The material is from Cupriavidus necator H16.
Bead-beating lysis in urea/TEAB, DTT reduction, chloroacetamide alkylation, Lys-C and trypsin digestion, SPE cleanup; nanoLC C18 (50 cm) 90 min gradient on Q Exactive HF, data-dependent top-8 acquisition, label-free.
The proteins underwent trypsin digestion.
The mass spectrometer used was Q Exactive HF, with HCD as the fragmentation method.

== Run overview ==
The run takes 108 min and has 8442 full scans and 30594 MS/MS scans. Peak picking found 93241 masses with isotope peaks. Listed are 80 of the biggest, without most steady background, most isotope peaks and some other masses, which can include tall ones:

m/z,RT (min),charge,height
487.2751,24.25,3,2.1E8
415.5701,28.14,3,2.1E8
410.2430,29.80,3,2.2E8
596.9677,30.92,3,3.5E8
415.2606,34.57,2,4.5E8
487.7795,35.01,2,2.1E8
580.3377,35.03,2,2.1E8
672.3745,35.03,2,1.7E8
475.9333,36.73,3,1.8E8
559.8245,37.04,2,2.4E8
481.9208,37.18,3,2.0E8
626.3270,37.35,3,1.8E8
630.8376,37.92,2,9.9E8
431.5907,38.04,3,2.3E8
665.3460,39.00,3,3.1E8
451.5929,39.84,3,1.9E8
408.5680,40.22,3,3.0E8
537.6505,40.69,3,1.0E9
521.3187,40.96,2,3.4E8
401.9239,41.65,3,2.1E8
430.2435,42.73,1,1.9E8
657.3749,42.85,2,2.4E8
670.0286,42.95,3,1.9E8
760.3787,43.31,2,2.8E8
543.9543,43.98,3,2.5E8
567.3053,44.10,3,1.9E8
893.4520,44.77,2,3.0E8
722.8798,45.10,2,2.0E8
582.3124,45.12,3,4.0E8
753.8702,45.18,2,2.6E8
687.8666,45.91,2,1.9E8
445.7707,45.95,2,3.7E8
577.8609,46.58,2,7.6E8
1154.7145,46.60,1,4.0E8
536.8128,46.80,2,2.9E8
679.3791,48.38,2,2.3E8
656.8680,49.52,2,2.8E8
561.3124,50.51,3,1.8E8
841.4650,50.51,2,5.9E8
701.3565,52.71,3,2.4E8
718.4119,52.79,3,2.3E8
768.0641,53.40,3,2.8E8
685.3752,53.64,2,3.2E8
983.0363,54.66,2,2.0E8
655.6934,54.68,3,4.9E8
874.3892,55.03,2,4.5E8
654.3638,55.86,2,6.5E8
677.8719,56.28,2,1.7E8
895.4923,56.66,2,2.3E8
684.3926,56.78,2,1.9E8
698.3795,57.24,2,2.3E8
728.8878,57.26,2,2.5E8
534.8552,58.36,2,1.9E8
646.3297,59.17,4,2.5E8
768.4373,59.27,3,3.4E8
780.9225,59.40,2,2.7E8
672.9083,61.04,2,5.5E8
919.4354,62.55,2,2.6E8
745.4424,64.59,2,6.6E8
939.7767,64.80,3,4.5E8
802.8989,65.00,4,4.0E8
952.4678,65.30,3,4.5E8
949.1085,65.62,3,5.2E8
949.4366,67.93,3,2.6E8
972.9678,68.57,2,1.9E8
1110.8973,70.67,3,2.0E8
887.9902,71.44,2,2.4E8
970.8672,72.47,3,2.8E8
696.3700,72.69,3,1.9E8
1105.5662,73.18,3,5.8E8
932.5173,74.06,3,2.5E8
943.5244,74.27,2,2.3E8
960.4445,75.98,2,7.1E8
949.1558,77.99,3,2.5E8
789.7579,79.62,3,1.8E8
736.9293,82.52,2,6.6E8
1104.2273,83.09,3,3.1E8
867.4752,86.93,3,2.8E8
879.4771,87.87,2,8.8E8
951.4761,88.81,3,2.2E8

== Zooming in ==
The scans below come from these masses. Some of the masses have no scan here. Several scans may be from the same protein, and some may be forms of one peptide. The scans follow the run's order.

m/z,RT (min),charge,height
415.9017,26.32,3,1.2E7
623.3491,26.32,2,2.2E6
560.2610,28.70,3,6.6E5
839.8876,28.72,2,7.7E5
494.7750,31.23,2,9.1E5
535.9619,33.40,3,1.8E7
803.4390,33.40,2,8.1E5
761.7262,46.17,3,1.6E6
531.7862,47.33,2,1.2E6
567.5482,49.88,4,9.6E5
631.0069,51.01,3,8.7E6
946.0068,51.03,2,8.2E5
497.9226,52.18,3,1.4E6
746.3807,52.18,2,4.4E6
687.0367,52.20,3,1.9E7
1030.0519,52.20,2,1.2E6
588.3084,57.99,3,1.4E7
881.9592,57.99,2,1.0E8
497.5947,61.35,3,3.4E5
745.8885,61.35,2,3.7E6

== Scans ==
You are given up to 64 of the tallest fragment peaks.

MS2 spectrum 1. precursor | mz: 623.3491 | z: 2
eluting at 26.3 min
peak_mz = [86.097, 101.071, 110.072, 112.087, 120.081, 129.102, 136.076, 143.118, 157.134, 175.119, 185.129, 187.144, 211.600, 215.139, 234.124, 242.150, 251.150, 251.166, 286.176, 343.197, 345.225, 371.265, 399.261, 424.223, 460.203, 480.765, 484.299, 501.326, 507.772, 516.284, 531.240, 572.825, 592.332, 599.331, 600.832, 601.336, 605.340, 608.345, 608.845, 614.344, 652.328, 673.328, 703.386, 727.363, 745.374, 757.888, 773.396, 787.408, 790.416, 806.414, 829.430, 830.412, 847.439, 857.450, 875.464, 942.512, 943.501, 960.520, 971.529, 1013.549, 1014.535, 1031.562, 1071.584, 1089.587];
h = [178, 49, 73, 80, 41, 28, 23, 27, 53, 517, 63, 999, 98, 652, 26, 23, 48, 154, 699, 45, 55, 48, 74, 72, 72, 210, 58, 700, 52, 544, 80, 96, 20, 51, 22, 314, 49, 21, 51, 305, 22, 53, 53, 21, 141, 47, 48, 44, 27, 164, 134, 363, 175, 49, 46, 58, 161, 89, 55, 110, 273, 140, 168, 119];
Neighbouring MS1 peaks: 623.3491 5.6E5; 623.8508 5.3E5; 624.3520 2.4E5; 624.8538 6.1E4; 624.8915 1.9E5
Peptide matches:
1. TIALGSSDGLRR	99%
From: ATP synthase subunit beta (atpD, Q0K5M7)
Marked peaks: 175.119 -> y_1, 501.326 -> y_4, 703.386 -> y_6, 790.416 -> y_7, 847.439 -> y_8, 424.223 -> y_8^2+, 960.520 -> y_9, 480.765 -> y_9^2+, 1031.562 -> y_10, 516.284 -> y_10^2+, 572.825 -> y_11^2+, 215.139 -> b_2, 286.176 -> b_3, 399.261 -> b_4, 745.374 -> b_8, 1071.584 -> b_11, 484.299 -> y_4-NH3, 599.331 -> y_5-NH3, 773.396 -> y_7-NH3, 829.430 -> y_8-H2O, 830.412 -> y_8-NH3, 942.512 -> y_9-H2O, 943.501 -> y_9-NH3, 1013.549 -> y_10-H2O, 1014.535 -> y_10-NH3, 507.772 -> y_10-NH3^2+, 727.363 -> b_8-H2O, 187.144 -> a_2, 371.265 -> a_4, 614.344 -> prec-H2O^2+, 157.134 -> int IA-CO, 185.129 -> int IA, 242.150 -> int ALG, 86.097 -> L/I immonium, 112.087 -> R-NH3 immonium

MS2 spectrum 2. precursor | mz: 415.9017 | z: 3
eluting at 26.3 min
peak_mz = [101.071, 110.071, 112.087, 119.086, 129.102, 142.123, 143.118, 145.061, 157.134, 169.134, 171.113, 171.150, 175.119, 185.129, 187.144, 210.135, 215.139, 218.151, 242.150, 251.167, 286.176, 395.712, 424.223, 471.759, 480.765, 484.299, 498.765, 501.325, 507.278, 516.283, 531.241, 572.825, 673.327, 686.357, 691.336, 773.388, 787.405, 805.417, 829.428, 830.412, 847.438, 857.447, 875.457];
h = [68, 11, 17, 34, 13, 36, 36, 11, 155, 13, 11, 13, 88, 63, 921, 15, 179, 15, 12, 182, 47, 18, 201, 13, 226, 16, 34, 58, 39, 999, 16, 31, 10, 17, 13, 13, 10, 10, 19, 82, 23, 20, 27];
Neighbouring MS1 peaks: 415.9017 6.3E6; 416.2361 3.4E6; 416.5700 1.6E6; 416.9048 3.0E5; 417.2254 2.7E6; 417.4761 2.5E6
Same neutral mass as scan 1, at another charge and at about the same time. Recurring here: scan 1's b_3, y_1, y_4, y_8, y_8^2+, y_9^2+, y_10^2+ and y_11^2+.
Peptide matches:
1. TIALGSSDGLRR	99%
From: ATP synthase subunit beta (atpD, Q0K5M7)
Marked peaks: 175.119 -> y_1, 501.325 -> y_4, 251.167 -> y_4^2+, 395.712 -> y_7^2+, 847.438 -> y_8, 424.223 -> y_8^2+, 480.765 -> y_9^2+, 516.283 -> y_10^2+, 572.825 -> y_11^2+, 215.139 -> b_2, 286.176 -> b_3, 484.299 -> y_4-NH3, 686.357 -> y_6-NH3, 773.388 -> y_7-NH3, 829.428 -> y_8-H2O, 830.412 -> y_8-NH3, 471.759 -> y_9-H2O^2+, 507.278 -> y_10-H2O^2+, 187.144 -> a_2, 143.118 -> int LG-CO, 145.061 -> int GS, 157.134 -> int IA-CO, 171.113 -> int LG, 185.129 -> int IA, 242.150 -> int ALG, 112.087 -> R-NH3 immonium

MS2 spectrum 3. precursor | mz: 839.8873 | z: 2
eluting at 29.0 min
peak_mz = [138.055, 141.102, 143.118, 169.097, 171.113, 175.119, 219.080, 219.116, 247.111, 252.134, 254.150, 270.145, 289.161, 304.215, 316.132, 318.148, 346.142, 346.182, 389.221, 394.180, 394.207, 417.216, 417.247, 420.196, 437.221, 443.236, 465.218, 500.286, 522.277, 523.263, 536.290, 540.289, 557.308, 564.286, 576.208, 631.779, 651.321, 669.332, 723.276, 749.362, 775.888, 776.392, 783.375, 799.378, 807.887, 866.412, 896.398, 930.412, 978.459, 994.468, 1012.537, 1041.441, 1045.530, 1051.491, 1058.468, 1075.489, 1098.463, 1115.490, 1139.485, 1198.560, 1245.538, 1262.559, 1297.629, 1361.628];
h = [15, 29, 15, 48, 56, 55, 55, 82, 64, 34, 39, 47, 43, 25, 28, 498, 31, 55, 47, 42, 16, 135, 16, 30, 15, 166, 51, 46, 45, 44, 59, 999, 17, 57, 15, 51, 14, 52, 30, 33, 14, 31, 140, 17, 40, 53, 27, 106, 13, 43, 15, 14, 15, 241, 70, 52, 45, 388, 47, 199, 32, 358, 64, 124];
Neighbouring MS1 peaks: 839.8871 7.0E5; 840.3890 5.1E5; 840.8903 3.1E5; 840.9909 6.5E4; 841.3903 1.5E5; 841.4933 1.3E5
Peptide matches:
1. VAM[+15.9949]VFGQM[+15.9949]NEPPGNR	99%
From: ATP synthase subunit beta (atpD, Q0K5M7)
Marked peaks: 175.119 -> y_1, 289.161 -> y_2, 346.182 -> y_3, 443.236 -> y_4, 540.289 -> y_5, 669.332 -> y_6, 783.375 -> y_7, 930.412 -> y_8, 1058.468 -> y_9, 1115.490 -> y_10, 1262.559 -> y_11, 631.779 -> y_11^2+, 1361.628 -> y_12, 171.113 -> b_2, 318.148 -> b_3, 417.216 -> b_4, 564.286 -> b_5, 749.362 -> b_7, 896.398 -> b_8, 1139.485 -> b_10, 523.263 -> y_5-NH3, 651.321 -> y_6-H2O, 866.412 -> y_8-CH4SO, 994.468 -> y_9-CH4SO, 1041.441 -> y_9-NH3, 1051.491 -> y_10-CH4SO, 1098.463 -> y_10-NH3, 1198.560 -> y_11-CH4SO, 1245.538 -> y_11-NH3, 1297.629 -> y_12-CH4SO, 254.150 -> b_3-CH4SO, 500.286 -> b_5-CH4SO, 557.308 -> b_6-CH4SO, 1075.489 -> b_10-CH4SO, 143.118 -> a_2, 389.221 -> a_4, 536.290 -> a_5, 807.887 -> prec-CH4SO^2+, 219.080 -> int AM[+15.9949], 219.116 -> int M[+15.9949]V-CO, 247.111 -> int M[+15.9949]V, 252.134 -> int PPG, 394.180 -> int M[+15.9949]VF, 465.218 -> int AM[+15.9949]VF

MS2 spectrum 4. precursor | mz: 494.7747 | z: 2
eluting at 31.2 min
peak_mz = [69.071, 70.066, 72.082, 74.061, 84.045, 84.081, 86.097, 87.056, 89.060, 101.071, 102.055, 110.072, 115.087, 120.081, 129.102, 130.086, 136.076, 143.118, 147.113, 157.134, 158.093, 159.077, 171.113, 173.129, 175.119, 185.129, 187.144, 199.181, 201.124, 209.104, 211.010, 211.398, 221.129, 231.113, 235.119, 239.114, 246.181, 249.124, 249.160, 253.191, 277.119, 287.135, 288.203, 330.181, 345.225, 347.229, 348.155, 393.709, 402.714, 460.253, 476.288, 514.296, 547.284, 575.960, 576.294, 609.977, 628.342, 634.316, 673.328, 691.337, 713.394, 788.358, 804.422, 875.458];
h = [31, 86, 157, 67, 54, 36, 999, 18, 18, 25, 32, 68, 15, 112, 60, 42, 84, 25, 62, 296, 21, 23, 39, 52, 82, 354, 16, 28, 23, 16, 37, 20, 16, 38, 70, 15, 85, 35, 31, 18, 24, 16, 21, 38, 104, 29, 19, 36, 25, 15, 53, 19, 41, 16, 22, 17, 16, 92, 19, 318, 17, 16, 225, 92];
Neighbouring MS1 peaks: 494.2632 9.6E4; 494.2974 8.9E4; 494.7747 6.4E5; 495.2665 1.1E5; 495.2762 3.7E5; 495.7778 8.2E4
Peptide matches:
1. IALGSSDGLR	99%
From: ATP synthase subunit beta (atpD, Q0K5M7)
Marked peaks: 175.119 -> y_1, 288.203 -> y_2, 345.225 -> y_3, 460.253 -> y_4, 547.284 -> y_5, 634.316 -> y_6, 691.337 -> y_7, 804.422 -> y_8, 402.714 -> y_8^2+, 875.458 -> y_9, 185.129 -> b_2, 158.093 -> y_1-NH3, 673.328 -> y_7-H2O, 393.709 -> y_8-H2O^2+, 157.134 -> a_2, 143.118 -> int LG-CO, 171.113 -> int LG, 86.097 -> L/I immonium

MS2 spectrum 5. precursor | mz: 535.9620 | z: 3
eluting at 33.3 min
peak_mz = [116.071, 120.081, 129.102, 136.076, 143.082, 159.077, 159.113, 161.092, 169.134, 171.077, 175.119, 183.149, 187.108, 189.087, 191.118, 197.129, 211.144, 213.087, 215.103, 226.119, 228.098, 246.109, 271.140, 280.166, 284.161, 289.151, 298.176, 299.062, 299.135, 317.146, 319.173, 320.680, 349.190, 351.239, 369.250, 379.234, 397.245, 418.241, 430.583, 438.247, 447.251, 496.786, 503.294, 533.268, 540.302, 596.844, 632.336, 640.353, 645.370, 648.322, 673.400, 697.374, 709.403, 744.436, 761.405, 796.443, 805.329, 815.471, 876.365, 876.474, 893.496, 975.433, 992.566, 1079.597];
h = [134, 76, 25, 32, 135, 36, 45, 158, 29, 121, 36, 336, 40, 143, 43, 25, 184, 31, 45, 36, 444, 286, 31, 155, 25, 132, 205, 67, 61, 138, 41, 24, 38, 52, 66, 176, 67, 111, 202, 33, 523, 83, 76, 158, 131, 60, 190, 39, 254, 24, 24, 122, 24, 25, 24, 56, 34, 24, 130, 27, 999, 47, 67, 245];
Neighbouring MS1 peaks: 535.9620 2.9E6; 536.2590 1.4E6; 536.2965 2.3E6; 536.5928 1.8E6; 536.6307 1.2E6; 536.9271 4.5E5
Peptide matches:
1. STGAPISVPVGHGTLGR	99%
From: ATP synthase subunit beta (atpD, Q0K5M7)
Marked peaks: 175.119 -> y_1, 503.294 -> y_5, 640.353 -> y_6, 320.680 -> y_6^2+, 697.374 -> y_7, 349.190 -> y_7^2+, 796.443 -> y_8, 893.496 -> y_9, 447.251 -> y_9^2+, 992.566 -> y_10, 496.786 -> y_10^2+, 1079.597 -> y_11, 540.302 -> y_11^2+, 596.844 -> y_12^2+, 645.370 -> y_13^2+, 709.403 -> y_15^2+, 189.087 -> b_2, 246.109 -> b_3, 317.146 -> b_4, 876.474 -> y_9-NH3, 438.247 -> y_9-H2O^2+, 171.077 -> b_2-H2O, 228.098 -> b_3-H2O, 299.135 -> b_4-H2O, 161.092 -> a_2, 289.151 -> a_4, 159.077 -> int TG, 159.113 -> int SV-CO, 169.134 -> int VP-CO, 183.149 -> int PI-CO, 187.108 -> int SV, 197.129 -> int VP, 211.144 -> int PI, 226.119 -> int GAP, 280.166 -> int PIS-H2O, 284.161 -> int SVP, 298.176 -> int PIS, 397.245 -> int PISV
Likely interfering peptide: AFDGHYNAVVDVSGR [z=3] - 319.173 -> y_3, 418.241 -> y_4, 533.268 -> y_5, 632.336 -> y_6, 805.329 -> b_7, 876.365 -> b_8, 975.433 -> b_9

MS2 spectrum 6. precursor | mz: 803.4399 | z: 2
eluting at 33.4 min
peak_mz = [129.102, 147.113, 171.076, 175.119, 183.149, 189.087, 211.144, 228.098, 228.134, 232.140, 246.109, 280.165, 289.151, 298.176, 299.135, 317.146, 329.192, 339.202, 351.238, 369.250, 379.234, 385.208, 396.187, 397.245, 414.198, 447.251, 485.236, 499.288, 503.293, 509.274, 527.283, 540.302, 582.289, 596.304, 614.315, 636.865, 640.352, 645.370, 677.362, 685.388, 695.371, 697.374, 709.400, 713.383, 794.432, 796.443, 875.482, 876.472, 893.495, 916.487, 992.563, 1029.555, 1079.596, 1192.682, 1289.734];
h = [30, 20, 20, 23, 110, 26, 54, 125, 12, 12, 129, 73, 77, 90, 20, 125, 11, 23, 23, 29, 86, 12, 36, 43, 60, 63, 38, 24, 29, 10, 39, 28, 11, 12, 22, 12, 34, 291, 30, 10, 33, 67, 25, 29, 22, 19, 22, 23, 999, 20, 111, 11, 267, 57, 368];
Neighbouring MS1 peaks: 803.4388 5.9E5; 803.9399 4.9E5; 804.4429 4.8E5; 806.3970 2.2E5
The same neutral mass as scan 5, in a different charge state and at about the same time. Recurring here: scan 5's y_8, y_9, y_9^2+, y_10, y_11, y_11^2+, y_13^2+ and y_15^2+.
Peptide matches:
1. STGAPISVPVGHGTLGR	99%
From: ATP synthase subunit beta (atpD, Q0K5M7)
Marked peaks: 175.119 -> y_1, 232.140 -> y_2, 503.293 -> y_5, 640.352 -> y_6, 697.374 -> y_7, 796.443 -> y_8, 893.495 -> y_9, 447.251 -> y_9^2+, 992.563 -> y_10, 1079.596 -> y_11, 540.302 -> y_11^2+, 1192.682 -> y_12, 1289.734 -> y_13, 645.370 -> y_13^2+, 709.400 -> y_15^2+, 189.087 -> b_2, 246.109 -> b_3, 317.146 -> b_4, 414.198 -> b_5, 527.283 -> b_6, 614.315 -> b_7, 713.383 -> b_8, 875.482 -> y_9-H2O, 876.472 -> y_9-NH3, 171.076 -> b_2-H2O, 228.098 -> b_3-H2O, 299.135 -> b_4-H2O, 396.187 -> b_5-H2O, 509.274 -> b_6-H2O, 596.304 -> b_7-H2O, 695.371 -> b_8-H2O, 289.151 -> a_4, 499.288 -> a_6, 685.388 -> a_8, 794.432 -> prec-H2O^2+, 183.149 -> int PI-CO, 211.144 -> int PI, 280.165 -> int PIS-H2O, 298.176 -> int PIS, 339.202 -> int GAPI, 397.245 -> int PISV

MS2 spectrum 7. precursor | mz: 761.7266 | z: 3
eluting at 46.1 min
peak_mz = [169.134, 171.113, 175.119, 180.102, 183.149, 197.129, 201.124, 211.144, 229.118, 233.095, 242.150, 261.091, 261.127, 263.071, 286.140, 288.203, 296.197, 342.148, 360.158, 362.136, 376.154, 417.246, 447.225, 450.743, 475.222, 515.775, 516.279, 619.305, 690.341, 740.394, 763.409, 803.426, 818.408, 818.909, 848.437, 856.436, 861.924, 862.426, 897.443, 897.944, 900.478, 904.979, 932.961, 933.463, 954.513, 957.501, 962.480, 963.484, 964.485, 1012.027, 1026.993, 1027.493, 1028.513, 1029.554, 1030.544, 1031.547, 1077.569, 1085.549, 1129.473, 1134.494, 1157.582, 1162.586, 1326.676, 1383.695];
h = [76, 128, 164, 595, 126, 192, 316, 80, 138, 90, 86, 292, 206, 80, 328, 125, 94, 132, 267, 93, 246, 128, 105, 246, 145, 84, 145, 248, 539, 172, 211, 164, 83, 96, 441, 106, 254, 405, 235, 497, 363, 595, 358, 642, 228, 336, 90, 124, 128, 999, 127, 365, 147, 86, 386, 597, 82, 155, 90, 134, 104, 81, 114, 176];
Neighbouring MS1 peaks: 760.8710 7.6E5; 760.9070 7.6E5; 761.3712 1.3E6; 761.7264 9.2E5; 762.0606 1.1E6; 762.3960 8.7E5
Peptide matches:
1. IM[+15.9949]DVLGRPIDEAGPIASDELR	99%
From: ATP synthase subunit beta (atpD, Q0K5M7)
Marked peaks: 175.119 -> y_1, 288.203 -> y_2, 417.246 -> y_3, 619.305 -> y_5, 690.341 -> y_6, 803.426 -> y_7, 900.478 -> y_8, 450.743 -> y_8^2+, 957.501 -> y_9, 1157.582 -> y_11, 848.437 -> y_16^2+, 904.979 -> y_17^2+, 954.513 -> y_18^2+, 1012.027 -> y_19^2+, 1085.549 -> y_20^2+, 261.127 -> b_2, 376.154 -> b_3, 475.222 -> b_4, 1326.676 -> b_12, 1383.695 -> b_13, 197.129 -> b_2-CH4SO, 447.225 -> a_4, 740.394 -> prec-CH4SO^3+, 362.136 -> int M[+15.9949]DV

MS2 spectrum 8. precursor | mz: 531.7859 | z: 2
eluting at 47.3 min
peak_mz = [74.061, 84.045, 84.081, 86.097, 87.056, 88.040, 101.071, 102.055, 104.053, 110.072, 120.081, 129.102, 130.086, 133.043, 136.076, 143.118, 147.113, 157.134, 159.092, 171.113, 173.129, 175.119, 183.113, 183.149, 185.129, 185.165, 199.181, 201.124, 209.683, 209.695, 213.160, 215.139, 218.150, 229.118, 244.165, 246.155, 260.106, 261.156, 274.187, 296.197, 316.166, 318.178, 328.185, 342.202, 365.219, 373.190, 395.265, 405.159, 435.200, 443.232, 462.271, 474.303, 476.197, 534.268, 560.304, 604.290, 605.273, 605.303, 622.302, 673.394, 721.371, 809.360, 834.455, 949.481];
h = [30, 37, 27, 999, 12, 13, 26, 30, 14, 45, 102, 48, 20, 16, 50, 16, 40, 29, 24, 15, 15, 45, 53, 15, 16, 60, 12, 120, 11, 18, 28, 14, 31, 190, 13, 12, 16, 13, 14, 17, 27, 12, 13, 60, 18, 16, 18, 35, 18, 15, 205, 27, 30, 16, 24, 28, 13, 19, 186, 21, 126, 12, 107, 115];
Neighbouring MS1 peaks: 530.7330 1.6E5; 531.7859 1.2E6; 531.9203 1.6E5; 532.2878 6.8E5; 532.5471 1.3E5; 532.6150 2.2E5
Peptide matches:
1. IDLVC[+57.0215]PFAK	99%
From: ATP synthase subunit beta (atpD, Q0K5M7)
Marked peaks: 147.113 -> y_1, 218.150 -> y_2, 365.219 -> y_3, 462.271 -> y_4, 622.302 -> y_5, 721.371 -> y_6, 834.455 -> y_7, 949.481 -> y_8, 229.118 -> b_2, 342.202 -> b_3, 129.102 -> y_1-H2O, 130.086 -> y_1-NH3, 605.273 -> y_5-NH3, 201.124 -> a_2, 185.165 -> int LV-CO, 213.160 -> int LV, 260.106 -> int VC[+57.0215], 316.166 -> int PFA, 328.185 -> int DLV, 373.190 -> int LVC[+57.0215], 405.159 -> int C[+57.0215]PF, 476.197 -> int C[+57.0215]PFA, 84.081 -> K-NH3 immonium, 86.097 -> L/I immonium, 88.040 -> D immonium, 120.081 -> F immonium, 133.043 -> C(cam) immonium

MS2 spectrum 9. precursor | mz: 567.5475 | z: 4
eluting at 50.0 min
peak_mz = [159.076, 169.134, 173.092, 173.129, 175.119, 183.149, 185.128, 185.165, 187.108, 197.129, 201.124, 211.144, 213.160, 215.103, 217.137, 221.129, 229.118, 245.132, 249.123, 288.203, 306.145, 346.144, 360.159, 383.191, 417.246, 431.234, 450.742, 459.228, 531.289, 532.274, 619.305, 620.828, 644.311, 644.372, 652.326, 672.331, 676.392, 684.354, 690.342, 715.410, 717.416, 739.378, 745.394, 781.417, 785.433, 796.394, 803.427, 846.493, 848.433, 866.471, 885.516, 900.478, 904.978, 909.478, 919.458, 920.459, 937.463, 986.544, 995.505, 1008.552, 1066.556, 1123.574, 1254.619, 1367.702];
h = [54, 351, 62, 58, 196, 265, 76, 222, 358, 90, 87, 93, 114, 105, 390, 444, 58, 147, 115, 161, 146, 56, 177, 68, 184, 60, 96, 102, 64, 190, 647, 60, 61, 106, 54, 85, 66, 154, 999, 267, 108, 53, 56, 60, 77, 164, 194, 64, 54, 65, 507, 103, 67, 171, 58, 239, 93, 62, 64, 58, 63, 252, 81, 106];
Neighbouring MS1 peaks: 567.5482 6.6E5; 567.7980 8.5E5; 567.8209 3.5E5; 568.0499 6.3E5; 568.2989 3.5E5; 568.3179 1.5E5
Compared with scan 7, the neutral mass is about 16.00 Da lighter. Recurring here: that scan's y_3, y_5, y_6, y_7, y_8, y_8^2+, y_16^2+ and y_17^2+. Moved by the same mass: scan 7's b_2 to 245.132, b_3 to 360.159, b_4 to 459.228, b_13 to 1367.702.
Peptide matches:
1. IMDVLGRPIDEAGPIASDELR	99%
From: ATP synthase subunit beta (atpD, Q0K5M7)
Marked peaks: 175.119 -> y_1, 288.203 -> y_2, 417.246 -> y_3, 532.274 -> y_4, 619.305 -> y_5, 690.342 -> y_6, 803.427 -> y_7, 900.478 -> y_8, 450.742 -> y_8^2+, 848.433 -> y_16^2+, 904.978 -> y_17^2+, 245.132 -> b_2, 360.159 -> b_3, 459.228 -> b_4, 785.433 -> b_7, 1367.702 -> b_13, 684.354 -> b_13^2+, 672.331 -> y_6-H2O, 217.137 -> a_2, 431.234 -> a_4, 159.076 -> int AS, 183.149 -> int PI-CO, 185.128 -> int IA, 185.165 -> int VL-CO, 187.108 -> int DV-CO, 201.124 -> int ID-CO, 211.144 -> int PI, 213.160 -> int VL, 215.103 -> int DV, 229.118 -> int ID, 346.144 -> int MDV

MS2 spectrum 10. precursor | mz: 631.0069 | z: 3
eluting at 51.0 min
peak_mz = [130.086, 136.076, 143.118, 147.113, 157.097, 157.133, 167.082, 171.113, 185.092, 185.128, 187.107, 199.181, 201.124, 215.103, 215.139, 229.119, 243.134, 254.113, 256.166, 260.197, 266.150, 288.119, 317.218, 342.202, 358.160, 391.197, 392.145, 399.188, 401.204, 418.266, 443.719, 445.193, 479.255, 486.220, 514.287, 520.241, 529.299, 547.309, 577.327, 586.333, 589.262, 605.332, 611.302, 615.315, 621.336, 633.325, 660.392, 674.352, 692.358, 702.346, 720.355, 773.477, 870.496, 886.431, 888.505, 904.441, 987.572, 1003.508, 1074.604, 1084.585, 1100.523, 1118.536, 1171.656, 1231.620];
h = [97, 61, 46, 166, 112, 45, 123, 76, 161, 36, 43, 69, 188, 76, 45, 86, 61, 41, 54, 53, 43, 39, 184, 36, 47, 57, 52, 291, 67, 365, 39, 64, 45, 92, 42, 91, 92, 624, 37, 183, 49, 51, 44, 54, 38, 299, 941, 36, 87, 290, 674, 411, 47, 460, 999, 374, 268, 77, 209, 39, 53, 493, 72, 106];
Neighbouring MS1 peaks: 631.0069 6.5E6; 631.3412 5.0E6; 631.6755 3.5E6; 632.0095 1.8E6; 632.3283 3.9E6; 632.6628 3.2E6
Peptide matches:
1. KFDELSPSVDLLETGIK	99%
From: ATP synthase subunit beta (atpD, Q0K5M7)
Marked peaks: 147.113 -> y_1, 260.197 -> y_2, 317.218 -> y_3, 418.266 -> y_4, 547.309 -> y_5, 660.392 -> y_6, 773.477 -> y_7, 888.505 -> y_8, 987.572 -> y_9, 1074.604 -> y_10, 1171.656 -> y_11, 586.333 -> y_11^2+, 391.197 -> b_3, 520.241 -> b_4, 633.325 -> b_5, 720.355 -> b_6, 904.441 -> b_8, 1003.508 -> b_9, 1118.536 -> b_10, 1231.620 -> b_11, 130.086 -> y_1-NH3, 201.124 -> y_4-NH3^2+, 529.299 -> y_5-H2O, 870.496 -> y_8-H2O, 577.327 -> y_11-H2O^2+, 621.336 -> y_12-NH3^2+, 615.315 -> b_5-H2O, 702.346 -> b_6-H2O, 886.431 -> b_8-H2O, 443.719 -> b_8-H2O^2+, 1100.523 -> b_10-H2O, 605.332 -> a_5, 692.358 -> a_6, 143.118 -> int GI-CO, 157.097 -> int SP-CO, 167.082 -> int SP-H2O, 171.113 -> int GI, 185.092 -> int SP, 187.107 -> int SV, 215.103 -> int VD, 215.139 -> int EL-CO, 229.119 -> int DL, 243.134 -> int EL, 288.119 -> int ETG, 342.202 -> int DLL, 358.160 -> int DEL, 392.145 -> int FDE, 399.188 -> int PSVD, 401.204 -> int LETG, 445.193 -> int DELS

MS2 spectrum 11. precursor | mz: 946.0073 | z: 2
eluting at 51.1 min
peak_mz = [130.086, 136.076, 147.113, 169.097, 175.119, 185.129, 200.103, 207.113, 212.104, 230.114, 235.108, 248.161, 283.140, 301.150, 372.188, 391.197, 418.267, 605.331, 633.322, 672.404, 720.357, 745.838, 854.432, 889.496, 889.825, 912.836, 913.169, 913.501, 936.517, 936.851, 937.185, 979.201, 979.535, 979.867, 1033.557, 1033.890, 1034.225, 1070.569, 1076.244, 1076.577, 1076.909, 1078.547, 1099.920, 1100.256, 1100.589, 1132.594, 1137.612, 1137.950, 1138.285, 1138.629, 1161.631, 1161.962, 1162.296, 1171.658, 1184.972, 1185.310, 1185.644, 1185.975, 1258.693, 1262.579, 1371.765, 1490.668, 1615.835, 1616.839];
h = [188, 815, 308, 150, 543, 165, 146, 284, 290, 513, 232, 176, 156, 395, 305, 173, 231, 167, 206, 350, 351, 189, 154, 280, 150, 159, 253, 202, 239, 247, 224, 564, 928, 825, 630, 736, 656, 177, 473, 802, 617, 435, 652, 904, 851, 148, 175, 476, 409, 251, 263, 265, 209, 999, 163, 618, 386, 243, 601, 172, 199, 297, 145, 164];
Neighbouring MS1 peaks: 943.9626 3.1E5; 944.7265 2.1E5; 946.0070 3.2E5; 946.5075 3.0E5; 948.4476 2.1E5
The same neutral mass as scan 10, in a different charge state and at about the same time. The peaks in common include scan 10's b_3, b_5, b_6, y_1, y_4 and y_11.
Peptide matches:
1. KFDELSPSVDLLETGIK	90%
From: ATP synthase subunit beta (atpD, Q0K5M7)
Marked peaks: 147.113 -> y_1, 418.267 -> y_4, 1171.658 -> y_11, 1258.693 -> y_12, 1371.765 -> y_13, 1615.835 -> y_15, 391.197 -> b_3, 633.322 -> b_5, 720.357 -> b_6, 130.086 -> y_1-NH3, 605.331 -> a_5, 1616.839 -> y_15 iso1

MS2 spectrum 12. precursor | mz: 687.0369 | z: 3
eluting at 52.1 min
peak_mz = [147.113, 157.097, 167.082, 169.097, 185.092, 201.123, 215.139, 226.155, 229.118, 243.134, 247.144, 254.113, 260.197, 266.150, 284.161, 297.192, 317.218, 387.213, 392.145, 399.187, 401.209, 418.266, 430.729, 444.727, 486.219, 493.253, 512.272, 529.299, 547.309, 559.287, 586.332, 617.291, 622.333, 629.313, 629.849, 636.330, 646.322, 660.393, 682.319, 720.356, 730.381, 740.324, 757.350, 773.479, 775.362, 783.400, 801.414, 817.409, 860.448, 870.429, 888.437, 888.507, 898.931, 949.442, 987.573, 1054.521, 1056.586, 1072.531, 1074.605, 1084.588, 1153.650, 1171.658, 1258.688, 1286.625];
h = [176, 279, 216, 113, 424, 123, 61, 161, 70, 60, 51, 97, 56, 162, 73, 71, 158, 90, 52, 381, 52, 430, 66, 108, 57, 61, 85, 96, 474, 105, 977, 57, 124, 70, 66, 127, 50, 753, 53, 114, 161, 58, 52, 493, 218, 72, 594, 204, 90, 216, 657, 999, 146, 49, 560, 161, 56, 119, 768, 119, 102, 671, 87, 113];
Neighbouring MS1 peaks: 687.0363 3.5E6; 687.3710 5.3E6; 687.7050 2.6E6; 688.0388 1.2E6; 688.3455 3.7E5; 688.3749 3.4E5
Relative to scan 11, this peptide measures about 168.09 Da heavier. Shared peaks include that scan's y_1, y_4, y_11 and y_12. Shifted by that mass: scan 11's b_3 to 559.287 (b_5 here), b_5 to 801.414 (b_7 here).
Peptide matches:
1. APKFDELSPSVDLLETGIK	99%
From: ATP synthase subunit beta (atpD, Q0K5M7)
Marked peaks: 147.113 -> y_1, 260.197 -> y_2, 317.218 -> y_3, 418.266 -> y_4, 547.309 -> y_5, 660.393 -> y_6, 773.479 -> y_7, 888.507 -> y_8, 987.573 -> y_9, 1074.605 -> y_10, 1171.658 -> y_11, 586.332 -> y_11^2+, 1258.688 -> y_12, 629.849 -> y_12^2+, 169.097 -> b_2, 297.192 -> b_3, 559.287 -> b_5, 801.414 -> b_7, 401.209 -> b_7^2+, 444.727 -> b_8^2+, 493.253 -> b_9^2+, 1072.531 -> b_10, 1286.625 -> b_12, 201.123 -> y_4-NH3^2+, 529.299 -> y_5-H2O, 1056.586 -> y_10-H2O, 1153.650 -> y_11-H2O, 783.400 -> b_7-H2O, 870.429 -> b_8-H2O, 1054.521 -> b_10-H2O, 157.097 -> int SP-CO, 167.082 -> int SP-H2O, 185.092 -> int SP, 215.139 -> int EL-CO, 226.155 -> int PK, 229.118 -> int DL, 243.134 -> int EL, 266.150 -> int PSV-H2O, 284.161 -> int PSV, 392.145 -> int FDE, 399.187 -> int PSVD, 512.272 -> int PSVDL, 617.291 -> int PKFDE, 730.381 -> int PKFDEL

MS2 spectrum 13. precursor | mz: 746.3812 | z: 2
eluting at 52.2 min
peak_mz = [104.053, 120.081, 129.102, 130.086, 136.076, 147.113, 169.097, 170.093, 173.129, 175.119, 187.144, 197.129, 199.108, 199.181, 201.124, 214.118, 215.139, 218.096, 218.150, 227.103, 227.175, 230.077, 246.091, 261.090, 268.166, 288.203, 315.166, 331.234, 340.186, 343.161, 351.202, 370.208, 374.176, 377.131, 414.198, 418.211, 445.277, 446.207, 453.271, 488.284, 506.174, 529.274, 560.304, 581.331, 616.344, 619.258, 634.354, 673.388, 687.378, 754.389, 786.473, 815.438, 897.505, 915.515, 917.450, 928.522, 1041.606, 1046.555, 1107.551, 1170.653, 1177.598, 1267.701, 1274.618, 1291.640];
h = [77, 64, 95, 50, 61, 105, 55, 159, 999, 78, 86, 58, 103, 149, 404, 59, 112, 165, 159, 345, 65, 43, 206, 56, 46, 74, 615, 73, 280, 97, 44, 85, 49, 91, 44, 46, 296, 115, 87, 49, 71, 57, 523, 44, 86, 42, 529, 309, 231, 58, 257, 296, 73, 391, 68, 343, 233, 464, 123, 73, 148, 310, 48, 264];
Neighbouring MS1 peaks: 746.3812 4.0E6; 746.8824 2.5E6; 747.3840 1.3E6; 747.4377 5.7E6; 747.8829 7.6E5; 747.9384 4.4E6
Peptide matches:
1. TVNMMELIN[+0.9840]NIAK	95%
From: ATP synthase subunit beta (atpD, Q0K5M7)
Marked peaks: 147.113 -> y_1, 218.150 -> y_2, 331.234 -> y_3, 445.277 -> y_4, 560.304 -> y_5, 673.388 -> y_6, 786.473 -> y_7, 915.515 -> y_8, 1046.555 -> y_9, 1177.598 -> y_10, 1291.640 -> y_11, 201.124 -> b_2, 315.166 -> b_3, 446.207 -> b_4, 1274.618 -> b_11, 129.102 -> y_1-H2O, 130.086 -> y_1-NH3, 897.505 -> y_8-H2O, 173.129 -> a_2, 418.211 -> a_4, 199.181 -> int LI-CO, 214.118 -> int VN, 218.096 -> int NM-CO, 227.175 -> int LI, 230.077 -> int N[+0.9840]N, 246.091 -> int NM, 261.090 -> int ME, 343.161 -> int IN[+0.9840]N, 374.176 -> int MEL, 377.131 -> int NMM, 414.198 -> int N[+0.9840]NIA, 506.174 -> int NMME, 104.053 -> M immonium

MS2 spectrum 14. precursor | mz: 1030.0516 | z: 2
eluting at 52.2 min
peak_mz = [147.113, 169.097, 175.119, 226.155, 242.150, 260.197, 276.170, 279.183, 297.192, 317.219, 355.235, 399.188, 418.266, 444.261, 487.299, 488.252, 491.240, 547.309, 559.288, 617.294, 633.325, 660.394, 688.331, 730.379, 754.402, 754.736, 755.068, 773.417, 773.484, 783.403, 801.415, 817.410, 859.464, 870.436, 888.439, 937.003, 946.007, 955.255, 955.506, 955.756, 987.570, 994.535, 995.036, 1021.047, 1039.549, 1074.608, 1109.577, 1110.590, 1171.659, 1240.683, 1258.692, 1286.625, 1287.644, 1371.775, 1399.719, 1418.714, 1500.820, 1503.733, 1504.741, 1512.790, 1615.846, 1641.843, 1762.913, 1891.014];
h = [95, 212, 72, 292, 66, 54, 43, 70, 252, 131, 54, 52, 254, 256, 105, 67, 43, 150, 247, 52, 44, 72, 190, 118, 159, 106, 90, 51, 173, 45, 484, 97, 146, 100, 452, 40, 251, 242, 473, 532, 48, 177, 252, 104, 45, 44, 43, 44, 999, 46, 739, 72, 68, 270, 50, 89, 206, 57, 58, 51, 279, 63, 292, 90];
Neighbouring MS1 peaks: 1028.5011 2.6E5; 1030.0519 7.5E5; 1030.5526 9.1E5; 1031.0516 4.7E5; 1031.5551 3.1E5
Same neutral mass as scan 12, in a different charge state and at about the same time. Recurring here: scan 12's y_4, y_5, y_6, y_7, y_9, y_10, y_11 and y_12.
Peptide matches:
1. APKFDELSPSVDLLETGIK	99%
From: ATP synthase subunit beta (atpD, Q0K5M7)
Marked peaks: 147.113 -> y_1, 260.197 -> y_2, 317.219 -> y_3, 418.266 -> y_4, 547.309 -> y_5, 660.394 -> y_6, 773.484 -> y_7, 987.570 -> y_9, 1074.608 -> y_10, 1171.659 -> y_11, 1258.692 -> y_12, 1371.775 -> y_13, 1500.820 -> y_14, 1615.846 -> y_15, 1762.913 -> y_16, 1891.014 -> y_17, 946.007 -> y_17^2+, 994.535 -> y_18^2+, 169.097 -> b_2, 297.192 -> b_3, 444.261 -> b_4, 559.288 -> b_5, 688.331 -> b_6, 801.415 -> b_7, 1286.625 -> b_12, 1399.719 -> b_13, 1512.790 -> b_14, 1641.843 -> b_15, 1240.683 -> y_12-H2O, 937.003 -> y_17-H2O^2+, 279.183 -> b_3-H2O, 783.403 -> b_7-H2O, 870.436 -> b_8-H2O, 773.417 -> a_7, 1021.047 -> prec-H2O^2+, 226.155 -> int PK, 276.170 -> int KF, 399.188 -> int PSVD, 488.252 -> int PKFD, 617.294 -> int PKFDE, 730.379 -> int PKFDEL, 995.036 -> y_18^2+ iso1

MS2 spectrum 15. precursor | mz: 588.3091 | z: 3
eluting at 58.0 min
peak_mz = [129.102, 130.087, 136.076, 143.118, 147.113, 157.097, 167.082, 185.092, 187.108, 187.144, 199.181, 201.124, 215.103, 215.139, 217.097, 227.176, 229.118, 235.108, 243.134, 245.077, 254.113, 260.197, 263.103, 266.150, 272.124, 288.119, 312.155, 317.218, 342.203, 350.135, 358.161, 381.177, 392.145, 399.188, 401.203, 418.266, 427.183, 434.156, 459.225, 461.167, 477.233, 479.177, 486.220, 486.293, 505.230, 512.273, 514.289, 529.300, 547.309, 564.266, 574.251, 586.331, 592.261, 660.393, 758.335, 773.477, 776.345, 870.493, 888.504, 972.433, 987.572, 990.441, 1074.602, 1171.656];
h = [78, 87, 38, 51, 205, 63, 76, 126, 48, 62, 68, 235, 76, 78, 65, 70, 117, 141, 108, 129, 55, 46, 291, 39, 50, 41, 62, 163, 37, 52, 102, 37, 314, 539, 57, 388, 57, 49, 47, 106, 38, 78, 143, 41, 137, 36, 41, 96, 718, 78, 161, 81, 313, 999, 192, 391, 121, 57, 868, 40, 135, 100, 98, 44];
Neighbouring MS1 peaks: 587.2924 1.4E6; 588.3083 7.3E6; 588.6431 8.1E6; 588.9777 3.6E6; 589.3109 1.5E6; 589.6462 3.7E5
Relative to scan 10, the neutral mass is about 128.09 Da lighter. Recurring here: that scan's y_5, y_6, y_7, y_8, y_9, y_10, y_11 and y_11^2+. Shifted by that mass: scan 10's b_3 to 263.103 (b_2 here), b_4 to 392.145 (b_3 here), b_5 to 505.230 (b_4 here), b_6 to 592.261 (b_5 here), b_8 to 776.345 (b_7 here).
Peptide matches:
1. FDELSPSVDLLETGIK	99%
From: ATP synthase subunit beta (atpD, Q0K5M7)
Marked peaks: 147.113 -> y_1, 260.197 -> y_2, 317.218 -> y_3, 418.266 -> y_4, 547.309 -> y_5, 660.393 -> y_6, 773.477 -> y_7, 888.504 -> y_8, 987.572 -> y_9, 1074.602 -> y_10, 1171.656 -> y_11, 586.331 -> y_11^2+, 263.103 -> b_2, 392.145 -> b_3, 505.230 -> b_4, 592.261 -> b_5, 776.345 -> b_7, 990.441 -> b_9, 129.102 -> y_1-H2O, 130.087 -> y_1-NH3, 201.124 -> y_4-NH3^2+, 529.300 -> y_5-H2O, 870.493 -> y_8-H2O, 574.251 -> b_5-H2O, 758.335 -> b_7-H2O, 972.433 -> b_9-H2O, 235.108 -> a_2, 477.233 -> a_4, 564.266 -> a_5, 157.097 -> int SP-CO, 167.082 -> int SP-H2O, 185.092 -> int SP, 187.108 -> int SV, 199.181 -> int LL-CO, 215.103 -> int VD, 215.139 -> int EL-CO, 227.176 -> int LL, 229.118 -> int DL, 243.134 -> int EL, 245.077 -> int DE, 254.113 -> int SPS-H2O, 272.124 -> int SPS, 288.119 -> int ETG, 342.203 -> int DLL, 358.161 -> int DEL, 399.188 -> int PSVD, 401.203 -> int LETG, 512.273 -> int PSVDL

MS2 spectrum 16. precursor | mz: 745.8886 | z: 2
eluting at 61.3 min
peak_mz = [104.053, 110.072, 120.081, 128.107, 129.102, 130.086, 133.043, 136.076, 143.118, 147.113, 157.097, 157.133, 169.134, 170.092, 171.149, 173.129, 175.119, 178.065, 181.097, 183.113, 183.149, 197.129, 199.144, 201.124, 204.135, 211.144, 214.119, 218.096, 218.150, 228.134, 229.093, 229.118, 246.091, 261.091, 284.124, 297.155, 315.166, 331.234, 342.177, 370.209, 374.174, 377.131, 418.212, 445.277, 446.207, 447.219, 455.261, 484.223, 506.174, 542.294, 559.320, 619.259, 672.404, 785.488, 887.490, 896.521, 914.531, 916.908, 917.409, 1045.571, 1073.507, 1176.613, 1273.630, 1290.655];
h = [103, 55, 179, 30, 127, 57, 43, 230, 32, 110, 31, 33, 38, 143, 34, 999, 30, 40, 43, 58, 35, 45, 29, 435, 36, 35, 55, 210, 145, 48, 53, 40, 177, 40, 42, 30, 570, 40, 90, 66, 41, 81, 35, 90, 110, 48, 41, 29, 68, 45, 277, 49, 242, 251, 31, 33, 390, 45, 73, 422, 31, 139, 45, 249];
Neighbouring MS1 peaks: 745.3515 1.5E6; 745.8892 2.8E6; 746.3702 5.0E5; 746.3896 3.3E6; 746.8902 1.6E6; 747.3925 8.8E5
Relative to scan 13, this peptide measures about 0.99 Da lighter. Recurring here: that scan's b_2, b_3, b_4, y_1, y_2, y_3 and y_4. Shifted by that mass: that scan's b_11 to 1273.630, y_5 to 559.320, y_6 to 672.404, y_7 to 785.488, y_8 to 914.531.
Peptide matches:
1. TVNMMELINNIAK	99%
From: ATP synthase subunit beta (atpD, Q0K5M7)
Marked peaks: 147.113 -> y_1, 218.150 -> y_2, 331.234 -> y_3, 445.277 -> y_4, 559.320 -> y_5, 672.404 -> y_6, 785.488 -> y_7, 914.531 -> y_8, 1045.571 -> y_9, 1176.613 -> y_10, 1290.655 -> y_11, 201.124 -> b_2, 315.166 -> b_3, 446.207 -> b_4, 1273.630 -> b_11, 129.102 -> y_1-H2O, 130.086 -> y_1-NH3, 542.294 -> y_5-NH3, 896.521 -> y_8-H2O, 183.113 -> b_2-H2O, 297.155 -> b_3-H2O, 173.129 -> a_2, 418.212 -> a_4, 214.119 -> int VN, 218.096 -> int NM-CO, 228.134 -> int IN, 229.093 -> int NN, 246.091 -> int NM, 261.091 -> int ME, 342.177 -> int INN, 374.174 -> int MEL, 377.131 -> int NMM, 455.261 -> int LINN, 506.174 -> int NMME, 104.053 -> M immonium

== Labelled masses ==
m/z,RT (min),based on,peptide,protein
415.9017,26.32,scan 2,TIALGSSDGLRR,atpD
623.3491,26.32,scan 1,TIALGSSDGLRR,atpD
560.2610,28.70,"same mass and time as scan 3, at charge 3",VAM[+15.9949]VFGQM[+15.9949]NEPPGNR,atpD
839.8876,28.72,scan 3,VAM[+15.9949]VFGQM[+15.9949]NEPPGNR,atpD
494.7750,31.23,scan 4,IALGSSDGLR,atpD
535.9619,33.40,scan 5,STGAPISVPVGHGTLGR,atpD
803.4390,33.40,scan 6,STGAPISVPVGHGTLGR,atpD
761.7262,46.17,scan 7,IM[+15.9949]DVLGRPIDEAGPIASDELR,atpD
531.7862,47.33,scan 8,IDLVC[+57.0215]PFAK,atpD
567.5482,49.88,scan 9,IMDVLGRPIDEAGPIASDELR,atpD
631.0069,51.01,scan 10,KFDELSPSVDLLETGIK,atpD
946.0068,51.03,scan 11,KFDELSPSVDLLETGIK,atpD
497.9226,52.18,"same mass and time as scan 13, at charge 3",TVNMMELIN[+0.9840]NIAK,atpD
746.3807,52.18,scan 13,TVNMMELIN[+0.9840]NIAK,atpD
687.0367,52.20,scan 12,APKFDELSPSVDLLETGIK,atpD
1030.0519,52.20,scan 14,APKFDELSPSVDLLETGIK,atpD
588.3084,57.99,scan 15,FDELSPSVDLLETGIK,atpD
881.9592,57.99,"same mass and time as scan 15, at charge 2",FDELSPSVDLLETGIK,atpD
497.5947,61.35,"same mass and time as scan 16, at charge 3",TVNMMELINNIAK,atpD
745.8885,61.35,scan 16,TVNMMELINNIAK,atpD

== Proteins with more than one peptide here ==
- Scans 1, 2, 3, 4, 5, 6, 7, 8, 9, 10, 11, 12, 13, 14, 15 and 16: 10 peptides of ATP synthase subunit beta (atpD, Q0K5M7). These scans cover residues 60-71, 77-114, 120-138, 140-148, 163-175 and 209-223 of its 467 residues.